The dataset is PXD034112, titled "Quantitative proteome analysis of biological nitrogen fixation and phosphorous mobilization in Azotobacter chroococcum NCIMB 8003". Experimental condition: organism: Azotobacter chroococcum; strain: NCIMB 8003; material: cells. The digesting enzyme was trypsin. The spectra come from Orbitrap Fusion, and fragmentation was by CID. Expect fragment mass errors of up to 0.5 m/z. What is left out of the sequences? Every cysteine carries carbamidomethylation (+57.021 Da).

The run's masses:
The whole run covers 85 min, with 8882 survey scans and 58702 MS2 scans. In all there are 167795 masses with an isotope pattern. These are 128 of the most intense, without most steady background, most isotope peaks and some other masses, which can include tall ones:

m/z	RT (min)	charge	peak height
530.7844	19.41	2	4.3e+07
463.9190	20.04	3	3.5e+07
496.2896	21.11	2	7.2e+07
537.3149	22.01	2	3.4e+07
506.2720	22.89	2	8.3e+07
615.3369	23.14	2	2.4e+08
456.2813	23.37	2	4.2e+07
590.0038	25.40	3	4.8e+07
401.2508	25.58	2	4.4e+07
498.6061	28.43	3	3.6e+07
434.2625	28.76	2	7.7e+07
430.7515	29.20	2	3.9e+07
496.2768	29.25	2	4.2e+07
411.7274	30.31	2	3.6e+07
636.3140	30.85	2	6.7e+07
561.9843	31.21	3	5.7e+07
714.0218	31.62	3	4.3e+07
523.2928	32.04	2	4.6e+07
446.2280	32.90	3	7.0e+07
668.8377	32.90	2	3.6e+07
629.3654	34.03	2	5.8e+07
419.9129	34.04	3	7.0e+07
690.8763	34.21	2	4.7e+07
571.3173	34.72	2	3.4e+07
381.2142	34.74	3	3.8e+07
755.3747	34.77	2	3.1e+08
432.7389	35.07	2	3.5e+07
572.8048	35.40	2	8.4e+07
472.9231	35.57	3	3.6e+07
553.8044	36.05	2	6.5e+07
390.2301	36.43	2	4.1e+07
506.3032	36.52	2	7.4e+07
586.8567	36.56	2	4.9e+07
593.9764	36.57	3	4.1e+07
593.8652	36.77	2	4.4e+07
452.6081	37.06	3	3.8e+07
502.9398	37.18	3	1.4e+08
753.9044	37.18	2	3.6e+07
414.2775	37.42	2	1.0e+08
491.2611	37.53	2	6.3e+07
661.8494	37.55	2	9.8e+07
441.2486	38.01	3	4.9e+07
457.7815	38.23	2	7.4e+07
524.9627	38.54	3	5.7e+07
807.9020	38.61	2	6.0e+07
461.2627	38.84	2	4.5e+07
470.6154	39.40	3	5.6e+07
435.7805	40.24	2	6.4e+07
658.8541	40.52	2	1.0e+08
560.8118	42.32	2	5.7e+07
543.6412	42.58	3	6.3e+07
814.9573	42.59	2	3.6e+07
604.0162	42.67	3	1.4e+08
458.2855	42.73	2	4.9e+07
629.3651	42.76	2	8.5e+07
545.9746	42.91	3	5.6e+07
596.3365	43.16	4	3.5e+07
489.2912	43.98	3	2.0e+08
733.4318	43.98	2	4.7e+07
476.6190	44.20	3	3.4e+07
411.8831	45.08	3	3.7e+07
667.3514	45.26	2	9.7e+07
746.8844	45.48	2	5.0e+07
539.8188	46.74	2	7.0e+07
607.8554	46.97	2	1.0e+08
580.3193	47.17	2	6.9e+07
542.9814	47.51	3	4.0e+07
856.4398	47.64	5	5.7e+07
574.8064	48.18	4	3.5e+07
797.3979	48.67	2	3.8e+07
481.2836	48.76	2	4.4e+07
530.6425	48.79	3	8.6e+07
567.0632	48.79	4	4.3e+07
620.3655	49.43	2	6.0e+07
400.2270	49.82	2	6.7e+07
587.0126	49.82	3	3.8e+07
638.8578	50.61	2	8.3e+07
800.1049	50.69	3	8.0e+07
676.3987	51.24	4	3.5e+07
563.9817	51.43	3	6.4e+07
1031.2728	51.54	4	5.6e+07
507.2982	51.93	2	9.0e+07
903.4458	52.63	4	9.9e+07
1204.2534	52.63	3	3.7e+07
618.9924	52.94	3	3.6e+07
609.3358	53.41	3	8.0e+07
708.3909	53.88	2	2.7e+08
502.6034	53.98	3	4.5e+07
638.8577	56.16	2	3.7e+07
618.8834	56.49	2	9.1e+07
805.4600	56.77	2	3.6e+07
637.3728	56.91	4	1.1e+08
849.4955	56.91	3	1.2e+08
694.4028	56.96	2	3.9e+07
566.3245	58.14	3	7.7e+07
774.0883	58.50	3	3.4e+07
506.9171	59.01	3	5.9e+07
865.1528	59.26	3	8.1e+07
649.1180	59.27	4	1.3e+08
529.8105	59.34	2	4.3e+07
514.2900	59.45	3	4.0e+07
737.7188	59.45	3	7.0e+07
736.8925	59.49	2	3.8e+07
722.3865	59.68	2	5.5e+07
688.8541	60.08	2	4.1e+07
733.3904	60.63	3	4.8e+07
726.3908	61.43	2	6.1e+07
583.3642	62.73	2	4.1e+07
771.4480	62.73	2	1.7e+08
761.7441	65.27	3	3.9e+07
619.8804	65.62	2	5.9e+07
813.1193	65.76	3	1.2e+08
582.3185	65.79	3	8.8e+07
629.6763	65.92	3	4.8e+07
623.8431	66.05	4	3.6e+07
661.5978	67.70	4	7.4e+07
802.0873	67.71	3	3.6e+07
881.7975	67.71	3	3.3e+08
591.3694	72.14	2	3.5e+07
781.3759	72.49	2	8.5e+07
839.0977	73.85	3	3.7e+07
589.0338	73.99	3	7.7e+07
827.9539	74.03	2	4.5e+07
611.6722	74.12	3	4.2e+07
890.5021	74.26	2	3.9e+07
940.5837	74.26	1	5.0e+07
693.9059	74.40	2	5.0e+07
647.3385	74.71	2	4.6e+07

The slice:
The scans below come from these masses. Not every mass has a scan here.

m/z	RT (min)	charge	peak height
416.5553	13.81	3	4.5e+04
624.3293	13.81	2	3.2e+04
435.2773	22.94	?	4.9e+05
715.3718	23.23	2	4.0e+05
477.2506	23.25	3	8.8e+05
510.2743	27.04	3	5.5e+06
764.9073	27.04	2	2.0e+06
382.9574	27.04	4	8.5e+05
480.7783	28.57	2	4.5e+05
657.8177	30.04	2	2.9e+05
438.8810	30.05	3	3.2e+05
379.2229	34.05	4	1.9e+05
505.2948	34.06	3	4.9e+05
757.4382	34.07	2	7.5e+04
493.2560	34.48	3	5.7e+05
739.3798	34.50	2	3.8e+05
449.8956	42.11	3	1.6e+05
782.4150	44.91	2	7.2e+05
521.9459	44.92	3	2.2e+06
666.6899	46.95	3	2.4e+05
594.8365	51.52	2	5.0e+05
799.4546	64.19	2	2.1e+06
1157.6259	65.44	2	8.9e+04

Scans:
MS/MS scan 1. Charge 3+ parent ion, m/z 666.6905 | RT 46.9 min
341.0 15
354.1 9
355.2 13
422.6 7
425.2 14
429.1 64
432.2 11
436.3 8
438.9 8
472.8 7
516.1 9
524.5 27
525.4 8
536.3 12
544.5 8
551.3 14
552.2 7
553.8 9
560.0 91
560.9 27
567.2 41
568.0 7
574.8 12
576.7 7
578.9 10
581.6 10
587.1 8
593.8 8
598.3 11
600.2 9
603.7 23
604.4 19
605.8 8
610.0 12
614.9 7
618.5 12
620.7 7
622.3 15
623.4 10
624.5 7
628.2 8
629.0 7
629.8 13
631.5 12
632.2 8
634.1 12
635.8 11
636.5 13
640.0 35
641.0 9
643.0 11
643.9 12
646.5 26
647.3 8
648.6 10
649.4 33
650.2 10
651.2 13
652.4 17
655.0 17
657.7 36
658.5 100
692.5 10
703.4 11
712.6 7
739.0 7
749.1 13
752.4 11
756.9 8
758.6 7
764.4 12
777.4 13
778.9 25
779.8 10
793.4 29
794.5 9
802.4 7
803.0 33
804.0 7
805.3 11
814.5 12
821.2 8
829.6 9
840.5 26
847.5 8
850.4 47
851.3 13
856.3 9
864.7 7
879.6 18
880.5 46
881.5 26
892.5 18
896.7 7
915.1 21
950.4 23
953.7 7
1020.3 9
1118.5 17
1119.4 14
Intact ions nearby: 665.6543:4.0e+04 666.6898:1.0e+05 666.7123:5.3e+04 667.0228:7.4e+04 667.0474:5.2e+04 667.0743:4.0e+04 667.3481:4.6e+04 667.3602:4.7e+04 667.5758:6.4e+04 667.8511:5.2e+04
Marked peaks:
m/z 560.0: y11^2
m/z 880.5: b9
m/z 649.4: y6
m/z 793.4: b8
m/z 881.5: b9 iso1
m/z 950.4: y9
m/z 604.4: b6-17
m/z 1118.5: y11
m/z 1119.4: y11 iso1
m/z 749.1: b15^2
m/z 764.4: y7
m/z 805.3: b16^2
m/z 650.2: y6 iso1
m/z 794.5: b8 iso1
Suggested sequence: KPINPAATSPAADDFINGAK (90%)

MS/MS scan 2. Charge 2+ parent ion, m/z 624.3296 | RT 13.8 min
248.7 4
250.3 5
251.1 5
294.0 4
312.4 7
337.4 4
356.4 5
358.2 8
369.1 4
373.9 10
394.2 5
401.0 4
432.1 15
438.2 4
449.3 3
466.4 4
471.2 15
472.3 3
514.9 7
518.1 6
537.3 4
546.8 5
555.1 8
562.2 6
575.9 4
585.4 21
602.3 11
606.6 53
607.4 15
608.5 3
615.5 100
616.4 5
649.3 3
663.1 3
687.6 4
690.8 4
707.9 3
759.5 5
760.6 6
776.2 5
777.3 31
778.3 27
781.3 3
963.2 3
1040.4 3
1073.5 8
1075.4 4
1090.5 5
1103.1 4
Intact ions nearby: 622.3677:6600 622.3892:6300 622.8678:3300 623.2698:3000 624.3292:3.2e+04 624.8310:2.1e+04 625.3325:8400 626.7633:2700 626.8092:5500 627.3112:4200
Marked peaks:
m/z 615.5: precursor-18^2
m/z 777.3: y6
m/z 585.4: b5
m/z 432.1: y3-17
m/z 471.2: b4
m/z 1073.5: b9
m/z 562.2: y4
m/z 472.3: b4 iso1
m/z 449.3: y3
m/z 781.3: b7-18
Suggested sequence: QRADNTLHHR (99%)

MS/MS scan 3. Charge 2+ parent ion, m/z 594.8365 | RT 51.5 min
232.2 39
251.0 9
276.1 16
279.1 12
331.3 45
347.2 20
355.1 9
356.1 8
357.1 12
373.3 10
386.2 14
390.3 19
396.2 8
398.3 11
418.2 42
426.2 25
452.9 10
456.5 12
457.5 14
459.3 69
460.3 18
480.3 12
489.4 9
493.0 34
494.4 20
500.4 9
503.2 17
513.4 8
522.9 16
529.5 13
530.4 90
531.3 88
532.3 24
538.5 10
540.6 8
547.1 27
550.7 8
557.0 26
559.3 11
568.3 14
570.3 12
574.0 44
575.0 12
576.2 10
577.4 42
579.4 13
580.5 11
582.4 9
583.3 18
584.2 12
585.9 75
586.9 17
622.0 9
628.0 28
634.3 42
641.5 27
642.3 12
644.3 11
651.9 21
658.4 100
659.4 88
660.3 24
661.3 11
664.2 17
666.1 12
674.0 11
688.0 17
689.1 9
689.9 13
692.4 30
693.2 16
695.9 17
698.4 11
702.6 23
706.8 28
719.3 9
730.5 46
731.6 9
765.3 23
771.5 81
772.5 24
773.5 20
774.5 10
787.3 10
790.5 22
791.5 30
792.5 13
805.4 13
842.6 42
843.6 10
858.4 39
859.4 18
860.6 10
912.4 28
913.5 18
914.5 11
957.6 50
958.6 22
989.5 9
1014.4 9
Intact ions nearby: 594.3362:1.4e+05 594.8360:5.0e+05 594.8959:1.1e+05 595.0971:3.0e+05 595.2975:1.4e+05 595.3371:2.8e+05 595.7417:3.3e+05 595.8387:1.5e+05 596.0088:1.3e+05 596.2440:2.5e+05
Marked peaks:
m/z 658.4: y6
m/z 530.4: y5
m/z 771.5: y7
m/z 585.9: precursor-18^2
m/z 459.3: y4
m/z 957.6: b10
m/z 730.5: b8
m/z 331.3: y3
m/z 418.2: b5
m/z 842.6: y8
m/z 232.2: y2
m/z 858.4: b9
m/z 493.0: y10^2
m/z 772.5: y7 iso1
m/z 958.6: b10 iso1
m/z 347.2: b4
m/z 390.3: a5
m/z 859.4: b9 iso1
m/z 460.3: y4 iso1
m/z 276.1: b3
m/z 457.5: y9^2
m/z 843.6: y8 iso1
m/z 731.6: b8 iso1
Suggested sequence: GFAAALQAQVGR (99%)

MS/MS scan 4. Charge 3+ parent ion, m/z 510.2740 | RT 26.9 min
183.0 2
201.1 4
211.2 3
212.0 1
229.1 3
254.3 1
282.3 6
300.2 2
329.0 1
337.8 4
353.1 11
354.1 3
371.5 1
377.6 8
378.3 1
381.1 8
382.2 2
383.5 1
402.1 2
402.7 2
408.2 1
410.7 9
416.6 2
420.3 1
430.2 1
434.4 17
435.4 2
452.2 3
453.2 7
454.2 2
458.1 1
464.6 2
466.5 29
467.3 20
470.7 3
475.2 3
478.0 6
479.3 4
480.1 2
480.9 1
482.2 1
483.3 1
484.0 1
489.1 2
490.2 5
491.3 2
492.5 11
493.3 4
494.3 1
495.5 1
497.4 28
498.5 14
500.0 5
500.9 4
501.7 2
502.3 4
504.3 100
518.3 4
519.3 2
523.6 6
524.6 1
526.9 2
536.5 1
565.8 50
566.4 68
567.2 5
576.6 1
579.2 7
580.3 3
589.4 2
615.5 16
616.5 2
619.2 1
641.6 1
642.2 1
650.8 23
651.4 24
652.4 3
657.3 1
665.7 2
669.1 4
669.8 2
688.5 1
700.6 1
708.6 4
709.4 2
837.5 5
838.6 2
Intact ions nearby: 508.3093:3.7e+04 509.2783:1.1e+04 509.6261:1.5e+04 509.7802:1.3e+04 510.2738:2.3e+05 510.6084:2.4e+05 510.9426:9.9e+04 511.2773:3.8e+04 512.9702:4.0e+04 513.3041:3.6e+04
Marked peaks:
m/z 504.3: precursor-18^3
m/z 565.8: y8^2
m/z 497.4: y7^2
m/z 650.8: y10^2
m/z 434.4: y10^3
m/z 615.5: y9^2
m/z 377.6: y8^3
m/z 579.2: y4
m/z 282.3: b3-18
m/z 837.5: y6
m/z 201.1: a2
m/z 518.3: b5-18
m/z 580.3: y4 iso1
m/z 229.1: b2
m/z 211.2: b2-18
m/z 300.2: b3
m/z 838.6: y6 iso1
Suggested sequence: EVAVHREEIYQR (99%)

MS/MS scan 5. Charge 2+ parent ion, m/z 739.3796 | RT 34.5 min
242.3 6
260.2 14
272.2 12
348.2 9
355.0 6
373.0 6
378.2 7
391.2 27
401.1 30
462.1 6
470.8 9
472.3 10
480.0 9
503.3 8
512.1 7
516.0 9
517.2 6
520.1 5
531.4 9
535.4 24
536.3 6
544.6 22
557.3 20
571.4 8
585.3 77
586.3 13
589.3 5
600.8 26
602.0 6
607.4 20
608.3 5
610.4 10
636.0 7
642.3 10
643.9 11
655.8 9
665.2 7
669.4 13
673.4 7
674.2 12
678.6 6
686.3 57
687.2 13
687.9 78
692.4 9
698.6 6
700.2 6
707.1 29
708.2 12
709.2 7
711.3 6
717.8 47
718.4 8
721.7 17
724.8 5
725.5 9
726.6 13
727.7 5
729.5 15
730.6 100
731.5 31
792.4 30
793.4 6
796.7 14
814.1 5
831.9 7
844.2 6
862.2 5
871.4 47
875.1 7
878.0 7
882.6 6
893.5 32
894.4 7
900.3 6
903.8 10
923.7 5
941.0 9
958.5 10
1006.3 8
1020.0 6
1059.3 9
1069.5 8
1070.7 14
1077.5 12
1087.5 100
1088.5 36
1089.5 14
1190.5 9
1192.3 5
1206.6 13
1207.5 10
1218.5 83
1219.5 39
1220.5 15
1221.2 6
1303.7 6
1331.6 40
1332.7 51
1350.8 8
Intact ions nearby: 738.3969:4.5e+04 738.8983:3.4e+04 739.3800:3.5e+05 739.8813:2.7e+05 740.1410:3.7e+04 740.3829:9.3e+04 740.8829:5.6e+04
Marked peaks:
m/z 1087.5: b10
m/z 730.6: precursor-18^2
m/z 1218.5: b11
m/z 585.3: b5
m/z 686.3: b6
m/z 871.4: b8
m/z 1331.6: b12
m/z 1219.5: b11 iso1
m/z 1088.5: b10 iso1
m/z 893.5: y8
m/z 401.1: b3
m/z 792.4: y7
m/z 391.2: y3
m/z 557.3: a5
m/z 607.4: y5
m/z 260.2: y2
m/z 687.2: b6 iso1
m/z 586.3: b5 iso1
m/z 669.4: b6-17
m/z 1206.6: y11
m/z 272.2: b2
m/z 1077.5: y10
m/z 472.3: b4
m/z 958.5: b9
m/z 1207.5: y11 iso1
m/z 1190.5: a11
m/z 1069.5: b10-18
m/z 718.4: y6-17
m/z 894.4: y8 iso1
m/z 242.3: y2-18
m/z 793.4: y7 iso1
m/z 608.3: y5 iso1
m/z 589.3: y5-18
Suggested sequence: RDEAITGQSEMLK (99%)

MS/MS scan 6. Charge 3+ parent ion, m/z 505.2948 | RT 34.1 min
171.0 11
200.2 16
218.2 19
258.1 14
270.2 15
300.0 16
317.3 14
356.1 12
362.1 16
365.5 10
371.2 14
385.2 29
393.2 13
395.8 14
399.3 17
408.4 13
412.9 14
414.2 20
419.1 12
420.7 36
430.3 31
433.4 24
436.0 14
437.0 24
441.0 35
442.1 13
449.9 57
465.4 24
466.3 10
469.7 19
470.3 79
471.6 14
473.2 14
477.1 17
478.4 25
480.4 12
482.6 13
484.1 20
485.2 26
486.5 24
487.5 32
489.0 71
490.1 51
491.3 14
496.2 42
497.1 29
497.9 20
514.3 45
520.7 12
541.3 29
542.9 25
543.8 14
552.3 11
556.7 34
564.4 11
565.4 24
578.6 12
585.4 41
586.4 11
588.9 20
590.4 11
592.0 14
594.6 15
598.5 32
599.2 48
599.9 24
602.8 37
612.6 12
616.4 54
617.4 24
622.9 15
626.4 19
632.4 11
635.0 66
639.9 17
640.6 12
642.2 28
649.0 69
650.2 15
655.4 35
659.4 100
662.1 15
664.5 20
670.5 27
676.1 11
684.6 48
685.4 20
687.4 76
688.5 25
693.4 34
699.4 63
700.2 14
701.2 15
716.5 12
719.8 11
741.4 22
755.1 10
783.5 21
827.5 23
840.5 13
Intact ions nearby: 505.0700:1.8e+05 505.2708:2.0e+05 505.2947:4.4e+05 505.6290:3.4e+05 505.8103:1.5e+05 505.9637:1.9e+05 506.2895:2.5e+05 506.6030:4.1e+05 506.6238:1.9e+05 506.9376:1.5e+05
Marked peaks:
m/z 687.4: y6
m/z 649.0: b12^2
m/z 699.4: b7
m/z 449.9: b9^2
m/z 616.4: y5
m/z 684.6: b13^2
m/z 599.2: b11^2
m/z 514.3: b4
m/z 585.4: b5
m/z 430.3: y4
m/z 385.2: b3
m/z 688.5: y6 iso1
m/z 542.9: b10^2
m/z 465.4: y9^2
m/z 617.4: y5 iso1
m/z 565.4: y11^2
m/z 437.0: y8^2
m/z 827.5: b8
m/z 218.2: y2
m/z 200.2: y2-18
m/z 270.2: b2
m/z 622.9: y12^2
m/z 701.2: y13^2
m/z 317.3: y3
m/z 700.2: b7 iso1
m/z 408.4: y7^2
m/z 586.4: b5 iso1
Suggested sequence: LRDEAGGKAWLVAK (99%)

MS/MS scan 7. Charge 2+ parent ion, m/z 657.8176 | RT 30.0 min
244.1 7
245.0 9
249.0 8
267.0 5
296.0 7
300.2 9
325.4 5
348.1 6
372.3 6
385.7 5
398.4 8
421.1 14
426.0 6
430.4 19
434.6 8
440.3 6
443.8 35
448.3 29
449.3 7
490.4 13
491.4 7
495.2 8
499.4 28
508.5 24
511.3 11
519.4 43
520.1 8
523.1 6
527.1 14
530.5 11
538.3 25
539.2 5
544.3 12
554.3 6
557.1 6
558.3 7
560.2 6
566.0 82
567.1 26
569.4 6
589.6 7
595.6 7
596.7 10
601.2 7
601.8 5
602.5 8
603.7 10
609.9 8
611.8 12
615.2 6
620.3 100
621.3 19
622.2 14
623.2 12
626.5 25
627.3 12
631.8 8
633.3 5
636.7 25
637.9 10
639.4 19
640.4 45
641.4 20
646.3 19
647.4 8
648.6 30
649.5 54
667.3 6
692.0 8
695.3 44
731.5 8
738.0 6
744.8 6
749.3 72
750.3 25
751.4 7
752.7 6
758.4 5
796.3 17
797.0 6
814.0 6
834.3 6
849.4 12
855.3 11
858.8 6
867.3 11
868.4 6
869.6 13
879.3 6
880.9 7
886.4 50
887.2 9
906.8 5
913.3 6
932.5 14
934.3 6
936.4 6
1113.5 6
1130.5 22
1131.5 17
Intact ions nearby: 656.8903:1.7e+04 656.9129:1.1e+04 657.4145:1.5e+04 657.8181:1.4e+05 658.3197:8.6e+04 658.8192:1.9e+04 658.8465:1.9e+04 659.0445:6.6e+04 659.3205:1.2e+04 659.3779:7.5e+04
Marked peaks:
m/z 620.3: y5
m/z 566.0: y9^2
m/z 749.3: y6
m/z 886.4: y7
m/z 695.3: b6
m/z 519.4: y4
m/z 443.8: y7^2
m/z 448.3: y3
m/z 750.3: y6 iso1
m/z 1130.5: y9
m/z 621.3: y5 iso1
m/z 796.3: b7
m/z 1131.5: y9 iso1
m/z 849.4: b8-18
m/z 867.3: b8
m/z 887.2: y7 iso1
m/z 300.2: b3
m/z 449.3: y3 iso1
m/z 1113.5: y9-17
m/z 667.3: a6
Suggested sequence: ALDEHETALCR (99%)

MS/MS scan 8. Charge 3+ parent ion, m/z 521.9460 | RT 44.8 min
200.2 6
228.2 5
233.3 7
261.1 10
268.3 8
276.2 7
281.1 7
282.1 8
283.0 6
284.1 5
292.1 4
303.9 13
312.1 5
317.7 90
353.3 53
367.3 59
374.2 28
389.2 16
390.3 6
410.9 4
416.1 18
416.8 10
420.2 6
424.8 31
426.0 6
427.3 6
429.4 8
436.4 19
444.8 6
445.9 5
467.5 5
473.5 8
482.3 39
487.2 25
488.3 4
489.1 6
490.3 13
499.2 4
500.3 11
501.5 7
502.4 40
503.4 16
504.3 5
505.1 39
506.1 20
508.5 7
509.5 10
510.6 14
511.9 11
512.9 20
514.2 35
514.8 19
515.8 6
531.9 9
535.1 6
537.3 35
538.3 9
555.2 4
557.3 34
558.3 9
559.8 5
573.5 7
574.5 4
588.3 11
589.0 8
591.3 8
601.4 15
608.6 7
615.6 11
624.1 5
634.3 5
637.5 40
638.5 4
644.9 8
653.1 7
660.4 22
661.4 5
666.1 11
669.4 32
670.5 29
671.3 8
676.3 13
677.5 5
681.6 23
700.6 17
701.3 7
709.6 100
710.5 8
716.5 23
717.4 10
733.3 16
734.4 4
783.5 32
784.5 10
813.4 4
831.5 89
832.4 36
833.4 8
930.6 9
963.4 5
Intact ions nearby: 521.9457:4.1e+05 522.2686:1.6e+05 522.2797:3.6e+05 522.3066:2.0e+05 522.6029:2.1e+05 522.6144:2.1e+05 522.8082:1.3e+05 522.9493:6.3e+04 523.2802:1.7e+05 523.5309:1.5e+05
Marked peaks:
m/z 709.6: b14^2
m/z 317.7: b7^2
m/z 831.5: y7
m/z 367.3: b8^2
m/z 502.4: y4
m/z 482.3: b10^2
m/z 832.4: y7 iso1
m/z 537.3: b6
m/z 514.2: y9^2
m/z 424.8: b9^2
m/z 716.5: y6
m/z 700.6: b14-18^2
m/z 389.2: y3
m/z 733.3: b8
m/z 503.4: y4 iso1
m/z 601.4: y5
m/z 588.3: b12^2
m/z 717.4: y6 iso1
m/z 531.9: b11^2
m/z 538.3: b6 iso1
m/z 930.6: y8
m/z 644.9: b13^2
m/z 276.2: y2
m/z 420.2: b5-18
m/z 390.3: y3 iso1
m/z 963.4: b10
m/z 634.3: b7
m/z 734.4: b8 iso1
Suggested sequence: AGHGDVPVDDVIIEK (99%)

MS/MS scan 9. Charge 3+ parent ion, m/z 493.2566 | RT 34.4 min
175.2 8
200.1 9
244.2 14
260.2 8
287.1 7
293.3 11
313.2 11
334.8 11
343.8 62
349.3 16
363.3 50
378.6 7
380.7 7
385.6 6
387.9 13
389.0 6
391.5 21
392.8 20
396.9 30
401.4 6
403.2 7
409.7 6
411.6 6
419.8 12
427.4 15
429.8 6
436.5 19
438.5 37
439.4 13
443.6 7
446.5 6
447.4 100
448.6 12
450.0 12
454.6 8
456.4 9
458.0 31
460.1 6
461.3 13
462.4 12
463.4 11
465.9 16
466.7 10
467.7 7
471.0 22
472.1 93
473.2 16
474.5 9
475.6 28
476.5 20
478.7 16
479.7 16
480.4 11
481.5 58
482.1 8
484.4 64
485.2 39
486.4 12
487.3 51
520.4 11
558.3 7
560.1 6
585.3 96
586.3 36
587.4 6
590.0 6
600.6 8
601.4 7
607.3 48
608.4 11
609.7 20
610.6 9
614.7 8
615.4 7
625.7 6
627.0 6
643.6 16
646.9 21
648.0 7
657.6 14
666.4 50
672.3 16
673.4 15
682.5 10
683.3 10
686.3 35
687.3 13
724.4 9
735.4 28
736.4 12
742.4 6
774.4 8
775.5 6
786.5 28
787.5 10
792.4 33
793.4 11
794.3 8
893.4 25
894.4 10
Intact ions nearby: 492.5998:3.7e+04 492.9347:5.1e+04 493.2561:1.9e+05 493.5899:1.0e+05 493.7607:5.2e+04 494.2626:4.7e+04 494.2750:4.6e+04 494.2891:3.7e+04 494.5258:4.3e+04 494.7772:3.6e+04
The same neutral mass as scan 5, at another charge and at about the same time. The peaks in common include that scan's b4, b5, b6, y2, y5, y7 and y8.
Marked peaks:
m/z 447.4: y8^2
m/z 585.3: b5
m/z 472.1: b4
m/z 343.8: b6^2
m/z 487.3: precursor-18^3
m/z 666.4: b12^2
m/z 607.3: y5
m/z 586.3: b5 iso1
m/z 686.3: b6
m/z 792.4: y7
m/z 396.9: y7^2
m/z 735.4: y6
m/z 893.4: y8
m/z 436.5: b8^2
m/z 473.2: b4 iso1
m/z 244.2: a2
m/z 687.3: b6 iso1
m/z 736.4: y6 iso1
m/z 334.8: b6-18^2
m/z 520.4: y4
m/z 793.4: y7 iso1
m/z 293.3: b5^2
m/z 608.4: y5 iso1
m/z 894.4: y8 iso1
m/z 774.4: y7-18
m/z 260.2: y2
Suggested sequence: RDEAITGQSEMLK (95%)

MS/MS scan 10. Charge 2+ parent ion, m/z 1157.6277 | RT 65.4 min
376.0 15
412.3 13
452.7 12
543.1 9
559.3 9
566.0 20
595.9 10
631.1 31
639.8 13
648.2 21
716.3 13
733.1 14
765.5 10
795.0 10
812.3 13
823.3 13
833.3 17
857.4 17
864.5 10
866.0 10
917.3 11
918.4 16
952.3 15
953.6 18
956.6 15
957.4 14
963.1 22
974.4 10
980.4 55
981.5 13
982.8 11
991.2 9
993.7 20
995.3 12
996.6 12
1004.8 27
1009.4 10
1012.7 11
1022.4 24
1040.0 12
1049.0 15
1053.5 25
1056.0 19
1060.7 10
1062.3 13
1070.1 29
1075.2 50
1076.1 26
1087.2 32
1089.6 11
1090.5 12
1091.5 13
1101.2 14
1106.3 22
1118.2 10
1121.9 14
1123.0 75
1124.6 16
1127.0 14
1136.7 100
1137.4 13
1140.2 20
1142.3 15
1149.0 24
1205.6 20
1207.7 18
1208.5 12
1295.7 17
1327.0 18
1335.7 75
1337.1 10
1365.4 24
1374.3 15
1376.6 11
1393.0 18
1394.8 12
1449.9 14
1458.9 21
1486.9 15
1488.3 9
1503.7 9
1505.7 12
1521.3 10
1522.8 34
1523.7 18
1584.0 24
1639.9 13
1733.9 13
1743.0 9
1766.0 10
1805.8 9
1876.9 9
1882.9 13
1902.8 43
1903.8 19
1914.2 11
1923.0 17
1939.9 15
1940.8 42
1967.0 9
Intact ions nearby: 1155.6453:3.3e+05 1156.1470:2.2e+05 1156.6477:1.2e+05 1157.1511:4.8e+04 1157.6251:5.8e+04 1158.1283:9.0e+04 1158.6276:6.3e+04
Marked peaks:
m/z 980.4: y9
m/z 1902.8: y19
m/z 1522.8: y15
m/z 631.1: y6-17
m/z 648.2: y6
m/z 1205.6: b13
m/z 1903.8: y19 iso1
m/z 1523.7: y15 iso1
m/z 1923.0: b20-17
m/z 1939.9: b20
m/z 981.5: y9 iso1
m/z 412.3: b4
m/z 1394.8: y13
m/z 1805.8: y18
Suggested sequence: AALRPALVAGATLENAFGTDEAR (99%)

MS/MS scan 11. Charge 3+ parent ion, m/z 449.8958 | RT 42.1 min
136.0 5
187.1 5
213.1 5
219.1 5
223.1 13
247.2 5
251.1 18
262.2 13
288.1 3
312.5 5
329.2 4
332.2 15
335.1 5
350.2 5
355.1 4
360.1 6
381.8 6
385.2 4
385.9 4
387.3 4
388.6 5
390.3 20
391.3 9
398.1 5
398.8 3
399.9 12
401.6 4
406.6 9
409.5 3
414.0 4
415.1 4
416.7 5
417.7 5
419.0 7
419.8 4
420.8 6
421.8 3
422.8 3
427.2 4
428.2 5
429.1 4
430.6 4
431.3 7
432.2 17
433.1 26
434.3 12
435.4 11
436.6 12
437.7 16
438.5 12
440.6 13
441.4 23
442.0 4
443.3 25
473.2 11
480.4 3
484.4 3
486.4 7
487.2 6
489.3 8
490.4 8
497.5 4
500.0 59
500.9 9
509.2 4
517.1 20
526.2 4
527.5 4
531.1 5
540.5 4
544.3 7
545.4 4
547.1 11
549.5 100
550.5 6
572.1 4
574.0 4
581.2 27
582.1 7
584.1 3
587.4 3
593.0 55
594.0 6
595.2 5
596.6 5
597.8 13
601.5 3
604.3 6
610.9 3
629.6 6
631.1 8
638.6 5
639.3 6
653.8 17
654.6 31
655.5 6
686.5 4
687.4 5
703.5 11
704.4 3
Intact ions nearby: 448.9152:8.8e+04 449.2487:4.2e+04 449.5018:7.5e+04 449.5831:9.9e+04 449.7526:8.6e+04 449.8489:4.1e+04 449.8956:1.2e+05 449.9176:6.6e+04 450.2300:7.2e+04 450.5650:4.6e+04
Marked peaks:
m/z 549.5: y9^2
m/z 500.0: y8^2
m/z 593.0: y10^2
m/z 443.3: y7^2
m/z 251.1: b2
m/z 332.2: b3-18
m/z 223.1: a2
m/z 399.9: y6^2
m/z 350.2: b3
Suggested sequence: YSVLSEDELHR (99%)

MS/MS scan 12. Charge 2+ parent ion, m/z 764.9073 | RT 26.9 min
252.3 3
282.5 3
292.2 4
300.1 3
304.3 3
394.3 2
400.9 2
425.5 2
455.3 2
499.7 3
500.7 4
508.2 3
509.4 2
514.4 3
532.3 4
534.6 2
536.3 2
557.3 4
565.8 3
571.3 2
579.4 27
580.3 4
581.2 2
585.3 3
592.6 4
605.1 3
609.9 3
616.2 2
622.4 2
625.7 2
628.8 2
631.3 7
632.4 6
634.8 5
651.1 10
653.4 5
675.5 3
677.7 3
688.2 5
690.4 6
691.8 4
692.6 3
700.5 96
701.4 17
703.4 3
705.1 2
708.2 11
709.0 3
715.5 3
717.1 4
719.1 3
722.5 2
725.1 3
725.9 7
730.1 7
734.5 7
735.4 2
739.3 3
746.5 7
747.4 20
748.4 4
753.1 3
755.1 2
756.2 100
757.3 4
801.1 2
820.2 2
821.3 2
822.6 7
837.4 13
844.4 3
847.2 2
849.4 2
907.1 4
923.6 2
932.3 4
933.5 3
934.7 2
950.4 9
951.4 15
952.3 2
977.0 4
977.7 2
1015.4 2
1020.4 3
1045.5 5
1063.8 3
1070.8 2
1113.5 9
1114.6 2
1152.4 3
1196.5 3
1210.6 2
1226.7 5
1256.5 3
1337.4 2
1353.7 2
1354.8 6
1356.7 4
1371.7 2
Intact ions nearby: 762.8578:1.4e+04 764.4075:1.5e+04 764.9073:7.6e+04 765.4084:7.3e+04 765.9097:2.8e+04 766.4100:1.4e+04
Same neutral mass as scan 4, at another charge and at about the same time. The peaks in common include that scan's b3, y4, y6 and y10^2.
Marked peaks:
m/z 756.2: precursor-18^2
m/z 700.5: y11^2
m/z 579.4: y4
m/z 837.4: y6
m/z 708.2: y5
m/z 651.1: y10^2
m/z 1113.5: y8-17
m/z 950.4: b8
m/z 1354.8: b11
m/z 690.4: y5-18
m/z 1045.5: b9-18
m/z 1226.7: b10
m/z 580.3: y4 iso1
m/z 508.2: a5
m/z 300.1: b3
m/z 536.3: b5
m/z 1114.6: y8-17 iso1
Suggested sequence: EVAVHREEIYQR (99%)

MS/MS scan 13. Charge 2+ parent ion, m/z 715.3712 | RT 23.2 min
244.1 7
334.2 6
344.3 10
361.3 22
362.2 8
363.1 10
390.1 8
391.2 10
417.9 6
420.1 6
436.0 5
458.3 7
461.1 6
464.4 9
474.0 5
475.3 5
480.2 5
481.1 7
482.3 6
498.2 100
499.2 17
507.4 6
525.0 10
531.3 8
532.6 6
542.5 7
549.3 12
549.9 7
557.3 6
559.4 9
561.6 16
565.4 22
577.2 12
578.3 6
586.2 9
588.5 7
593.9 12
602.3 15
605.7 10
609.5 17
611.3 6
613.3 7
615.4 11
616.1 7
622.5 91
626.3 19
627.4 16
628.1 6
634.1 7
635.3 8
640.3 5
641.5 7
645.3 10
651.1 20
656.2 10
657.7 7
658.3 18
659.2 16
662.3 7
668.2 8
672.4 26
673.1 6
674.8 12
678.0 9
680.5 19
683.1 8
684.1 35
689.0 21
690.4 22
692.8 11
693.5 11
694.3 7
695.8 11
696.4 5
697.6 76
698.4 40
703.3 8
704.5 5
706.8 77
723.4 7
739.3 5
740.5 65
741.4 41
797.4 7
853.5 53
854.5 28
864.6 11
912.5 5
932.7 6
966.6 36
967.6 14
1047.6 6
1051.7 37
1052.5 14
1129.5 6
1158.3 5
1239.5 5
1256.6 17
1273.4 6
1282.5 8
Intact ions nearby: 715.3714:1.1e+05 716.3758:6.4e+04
Marked peaks:
m/z 498.2: y4
m/z 622.5: y11^2
m/z 706.8: precursor-18^2
m/z 740.5: y6
m/z 853.5: y7
m/z 1051.7: b10-18
m/z 966.6: y8
m/z 854.5: y7 iso1
m/z 672.4: b7-18
m/z 361.3: y3
m/z 565.4: y9^2
m/z 690.4: b7
m/z 626.3: y5
m/z 499.2: y4 iso1
m/z 967.6: y8 iso1
m/z 1052.5: b10-18 iso1
m/z 593.9: y10^2
m/z 549.3: a6
m/z 577.2: b6
m/z 559.4: b6-18
m/z 464.4: b5
m/z 723.4: y6-17
m/z 244.1: b3
m/z 932.7: b9
m/z 480.2: y4-18
Suggested sequence: GEGGYLINKHGER (99%)

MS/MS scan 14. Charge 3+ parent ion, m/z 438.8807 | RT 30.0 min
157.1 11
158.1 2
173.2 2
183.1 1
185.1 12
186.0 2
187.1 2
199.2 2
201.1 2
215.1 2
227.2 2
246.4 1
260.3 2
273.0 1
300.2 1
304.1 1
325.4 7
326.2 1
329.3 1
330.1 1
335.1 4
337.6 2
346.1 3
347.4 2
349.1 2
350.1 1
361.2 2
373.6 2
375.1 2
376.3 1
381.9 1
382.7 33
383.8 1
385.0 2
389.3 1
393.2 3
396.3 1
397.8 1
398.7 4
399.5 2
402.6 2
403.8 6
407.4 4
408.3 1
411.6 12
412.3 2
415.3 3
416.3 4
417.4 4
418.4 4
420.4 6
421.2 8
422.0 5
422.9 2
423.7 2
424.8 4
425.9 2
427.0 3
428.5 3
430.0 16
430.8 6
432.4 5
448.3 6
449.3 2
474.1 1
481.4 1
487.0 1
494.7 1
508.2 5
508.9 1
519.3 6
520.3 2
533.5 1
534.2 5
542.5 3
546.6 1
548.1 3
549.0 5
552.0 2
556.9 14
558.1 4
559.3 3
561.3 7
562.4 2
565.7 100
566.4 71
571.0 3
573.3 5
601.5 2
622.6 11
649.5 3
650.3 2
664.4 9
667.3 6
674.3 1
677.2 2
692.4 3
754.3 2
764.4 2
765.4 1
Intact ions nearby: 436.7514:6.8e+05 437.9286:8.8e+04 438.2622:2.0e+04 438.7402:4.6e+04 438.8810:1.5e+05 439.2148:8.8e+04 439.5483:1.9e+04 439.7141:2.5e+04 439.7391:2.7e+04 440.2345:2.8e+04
Same neutral mass as scan 7, in a different charge state and at about the same time. Recurring here: that scan's y3, y4 and y9^2.
Marked peaks:
m/z 565.7: y9^2
m/z 556.9: y9-18^2
m/z 185.1: b2
m/z 157.1: a2 or y1-18
m/z 622.6: y10^2
m/z 448.3: y3
m/z 519.3: y4
m/z 508.2: y8^2
m/z 335.1: y2
m/z 449.3: y3 iso1
m/z 520.3: y4 iso1
Suggested sequence: ALDEHETALCR (99%)

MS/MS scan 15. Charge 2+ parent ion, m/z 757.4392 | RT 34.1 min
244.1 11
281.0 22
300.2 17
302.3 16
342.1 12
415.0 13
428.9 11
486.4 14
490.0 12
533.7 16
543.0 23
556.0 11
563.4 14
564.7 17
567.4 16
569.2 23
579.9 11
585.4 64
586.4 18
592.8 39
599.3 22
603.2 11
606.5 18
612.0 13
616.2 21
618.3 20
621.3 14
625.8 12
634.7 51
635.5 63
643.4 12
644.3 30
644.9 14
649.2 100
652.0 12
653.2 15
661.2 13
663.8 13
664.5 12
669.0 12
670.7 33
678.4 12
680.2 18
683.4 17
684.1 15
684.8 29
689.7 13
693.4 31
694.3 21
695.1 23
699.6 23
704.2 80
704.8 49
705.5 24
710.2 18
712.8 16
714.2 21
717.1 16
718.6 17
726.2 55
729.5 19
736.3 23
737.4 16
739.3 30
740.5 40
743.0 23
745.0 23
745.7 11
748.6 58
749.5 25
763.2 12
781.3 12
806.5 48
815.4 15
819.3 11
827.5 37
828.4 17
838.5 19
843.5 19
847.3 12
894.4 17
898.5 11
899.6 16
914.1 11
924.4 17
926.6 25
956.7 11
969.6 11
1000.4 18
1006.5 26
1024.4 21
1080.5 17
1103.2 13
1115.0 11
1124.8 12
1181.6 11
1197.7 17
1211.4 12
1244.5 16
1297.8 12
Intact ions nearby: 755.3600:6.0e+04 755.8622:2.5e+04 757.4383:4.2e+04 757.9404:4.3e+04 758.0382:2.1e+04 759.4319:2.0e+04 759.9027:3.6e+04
Same neutral mass as scan 6, in a different charge state and at about the same time. Shared peaks include that scan's b5, b7, b8 and b12^2.
Marked peaks:
m/z 649.2: b12^2
m/z 585.4: b5
m/z 748.6: precursor-18^2
m/z 827.5: b8
m/z 699.6: b7
m/z 586.4: b5 iso1
m/z 828.4: b8 iso1
m/z 1197.7: b11
m/z 567.4: b5-18
m/z 1244.5: y12
m/z 815.4: y7
m/z 486.4: a4
m/z 898.5: b9
Suggested sequence: LRDEAGGKAWLVAK (95%)

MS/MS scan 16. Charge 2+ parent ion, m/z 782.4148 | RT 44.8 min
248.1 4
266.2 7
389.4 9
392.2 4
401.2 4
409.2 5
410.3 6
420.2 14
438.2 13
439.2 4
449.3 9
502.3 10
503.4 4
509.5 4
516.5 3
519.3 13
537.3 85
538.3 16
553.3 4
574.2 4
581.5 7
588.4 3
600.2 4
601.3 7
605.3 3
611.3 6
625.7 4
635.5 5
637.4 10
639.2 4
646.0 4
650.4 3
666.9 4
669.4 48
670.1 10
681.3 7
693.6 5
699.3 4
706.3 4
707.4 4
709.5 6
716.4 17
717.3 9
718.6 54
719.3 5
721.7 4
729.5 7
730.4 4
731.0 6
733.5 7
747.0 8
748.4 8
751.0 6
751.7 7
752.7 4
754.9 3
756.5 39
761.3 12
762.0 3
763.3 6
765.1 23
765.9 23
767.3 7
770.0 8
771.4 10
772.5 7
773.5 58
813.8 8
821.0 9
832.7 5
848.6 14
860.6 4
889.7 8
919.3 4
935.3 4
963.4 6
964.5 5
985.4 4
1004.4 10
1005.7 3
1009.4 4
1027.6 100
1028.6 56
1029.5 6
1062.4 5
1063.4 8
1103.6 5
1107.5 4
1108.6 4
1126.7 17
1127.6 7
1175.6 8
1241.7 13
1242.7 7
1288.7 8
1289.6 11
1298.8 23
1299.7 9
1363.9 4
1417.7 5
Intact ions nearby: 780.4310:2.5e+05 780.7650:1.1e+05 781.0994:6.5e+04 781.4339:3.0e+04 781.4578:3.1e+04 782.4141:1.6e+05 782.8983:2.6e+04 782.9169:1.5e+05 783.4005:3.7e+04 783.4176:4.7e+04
The same neutral mass as scan 8, at another charge and at about the same time. The peaks in common include scan 8's b6, b8, b10, y3, y4 and y6.
Marked peaks:
m/z 1027.6: y9
m/z 537.3: b6
m/z 773.5: precursor-18^2
m/z 1028.6: y9 iso1
m/z 718.6: y13^2
m/z 1298.8: y12
m/z 1126.7: y10
m/z 716.4: y6
m/z 538.3: b6 iso1
m/z 420.2: b5-18
m/z 438.2: b5
m/z 1241.7: y11
m/z 519.3: b6-18
m/z 502.3: y4
m/z 389.4: y3
m/z 1299.7: y12 iso1
m/z 717.3: y6 iso1
m/z 1175.6: b12
m/z 747.0: y14^2
m/z 1288.7: b13
m/z 1127.6: y10 iso1
m/z 733.5: b8
m/z 1242.7: y11 iso1
m/z 266.2: b3
m/z 410.3: a5
m/z 963.4: b10
m/z 1062.4: b11
m/z 439.2: b5 iso1
m/z 1108.6: y10-18
m/z 503.4: y4 iso1
m/z 248.1: b3-18
Suggested sequence: AGHGDVPVDDVIIEK (99%)

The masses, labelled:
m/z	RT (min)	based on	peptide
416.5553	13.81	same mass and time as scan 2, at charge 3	QRADNTLHHR
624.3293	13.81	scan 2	QRADNTLHHR
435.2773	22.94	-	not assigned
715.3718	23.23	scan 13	GEGGYLINKHGER
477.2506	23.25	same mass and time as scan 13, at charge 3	GEGGYLINKHGER
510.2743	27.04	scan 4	EVAVHREEIYQR
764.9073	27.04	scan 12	EVAVHREEIYQR
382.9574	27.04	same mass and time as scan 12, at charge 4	EVAVHREEIYQR
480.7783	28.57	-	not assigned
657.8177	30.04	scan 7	ALDEHETALCR
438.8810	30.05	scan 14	ALDEHETALCR
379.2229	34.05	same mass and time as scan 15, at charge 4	LRDEAGGKAWLVAK
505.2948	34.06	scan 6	LRDEAGGKAWLVAK
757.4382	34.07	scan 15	LRDEAGGKAWLVAK
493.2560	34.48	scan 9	RDEAITGQSEMLK
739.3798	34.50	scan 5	RDEAITGQSEMLK
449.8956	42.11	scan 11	YSVLSEDELHR
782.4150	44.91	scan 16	AGHGDVPVDDVIIEK
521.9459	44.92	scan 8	AGHGDVPVDDVIIEK
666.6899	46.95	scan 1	KPINPAATSPAADDFINGAK
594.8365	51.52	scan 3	GFAAALQAQVGR
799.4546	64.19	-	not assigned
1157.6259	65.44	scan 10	AALRPALVAGATLENAFGTDEAR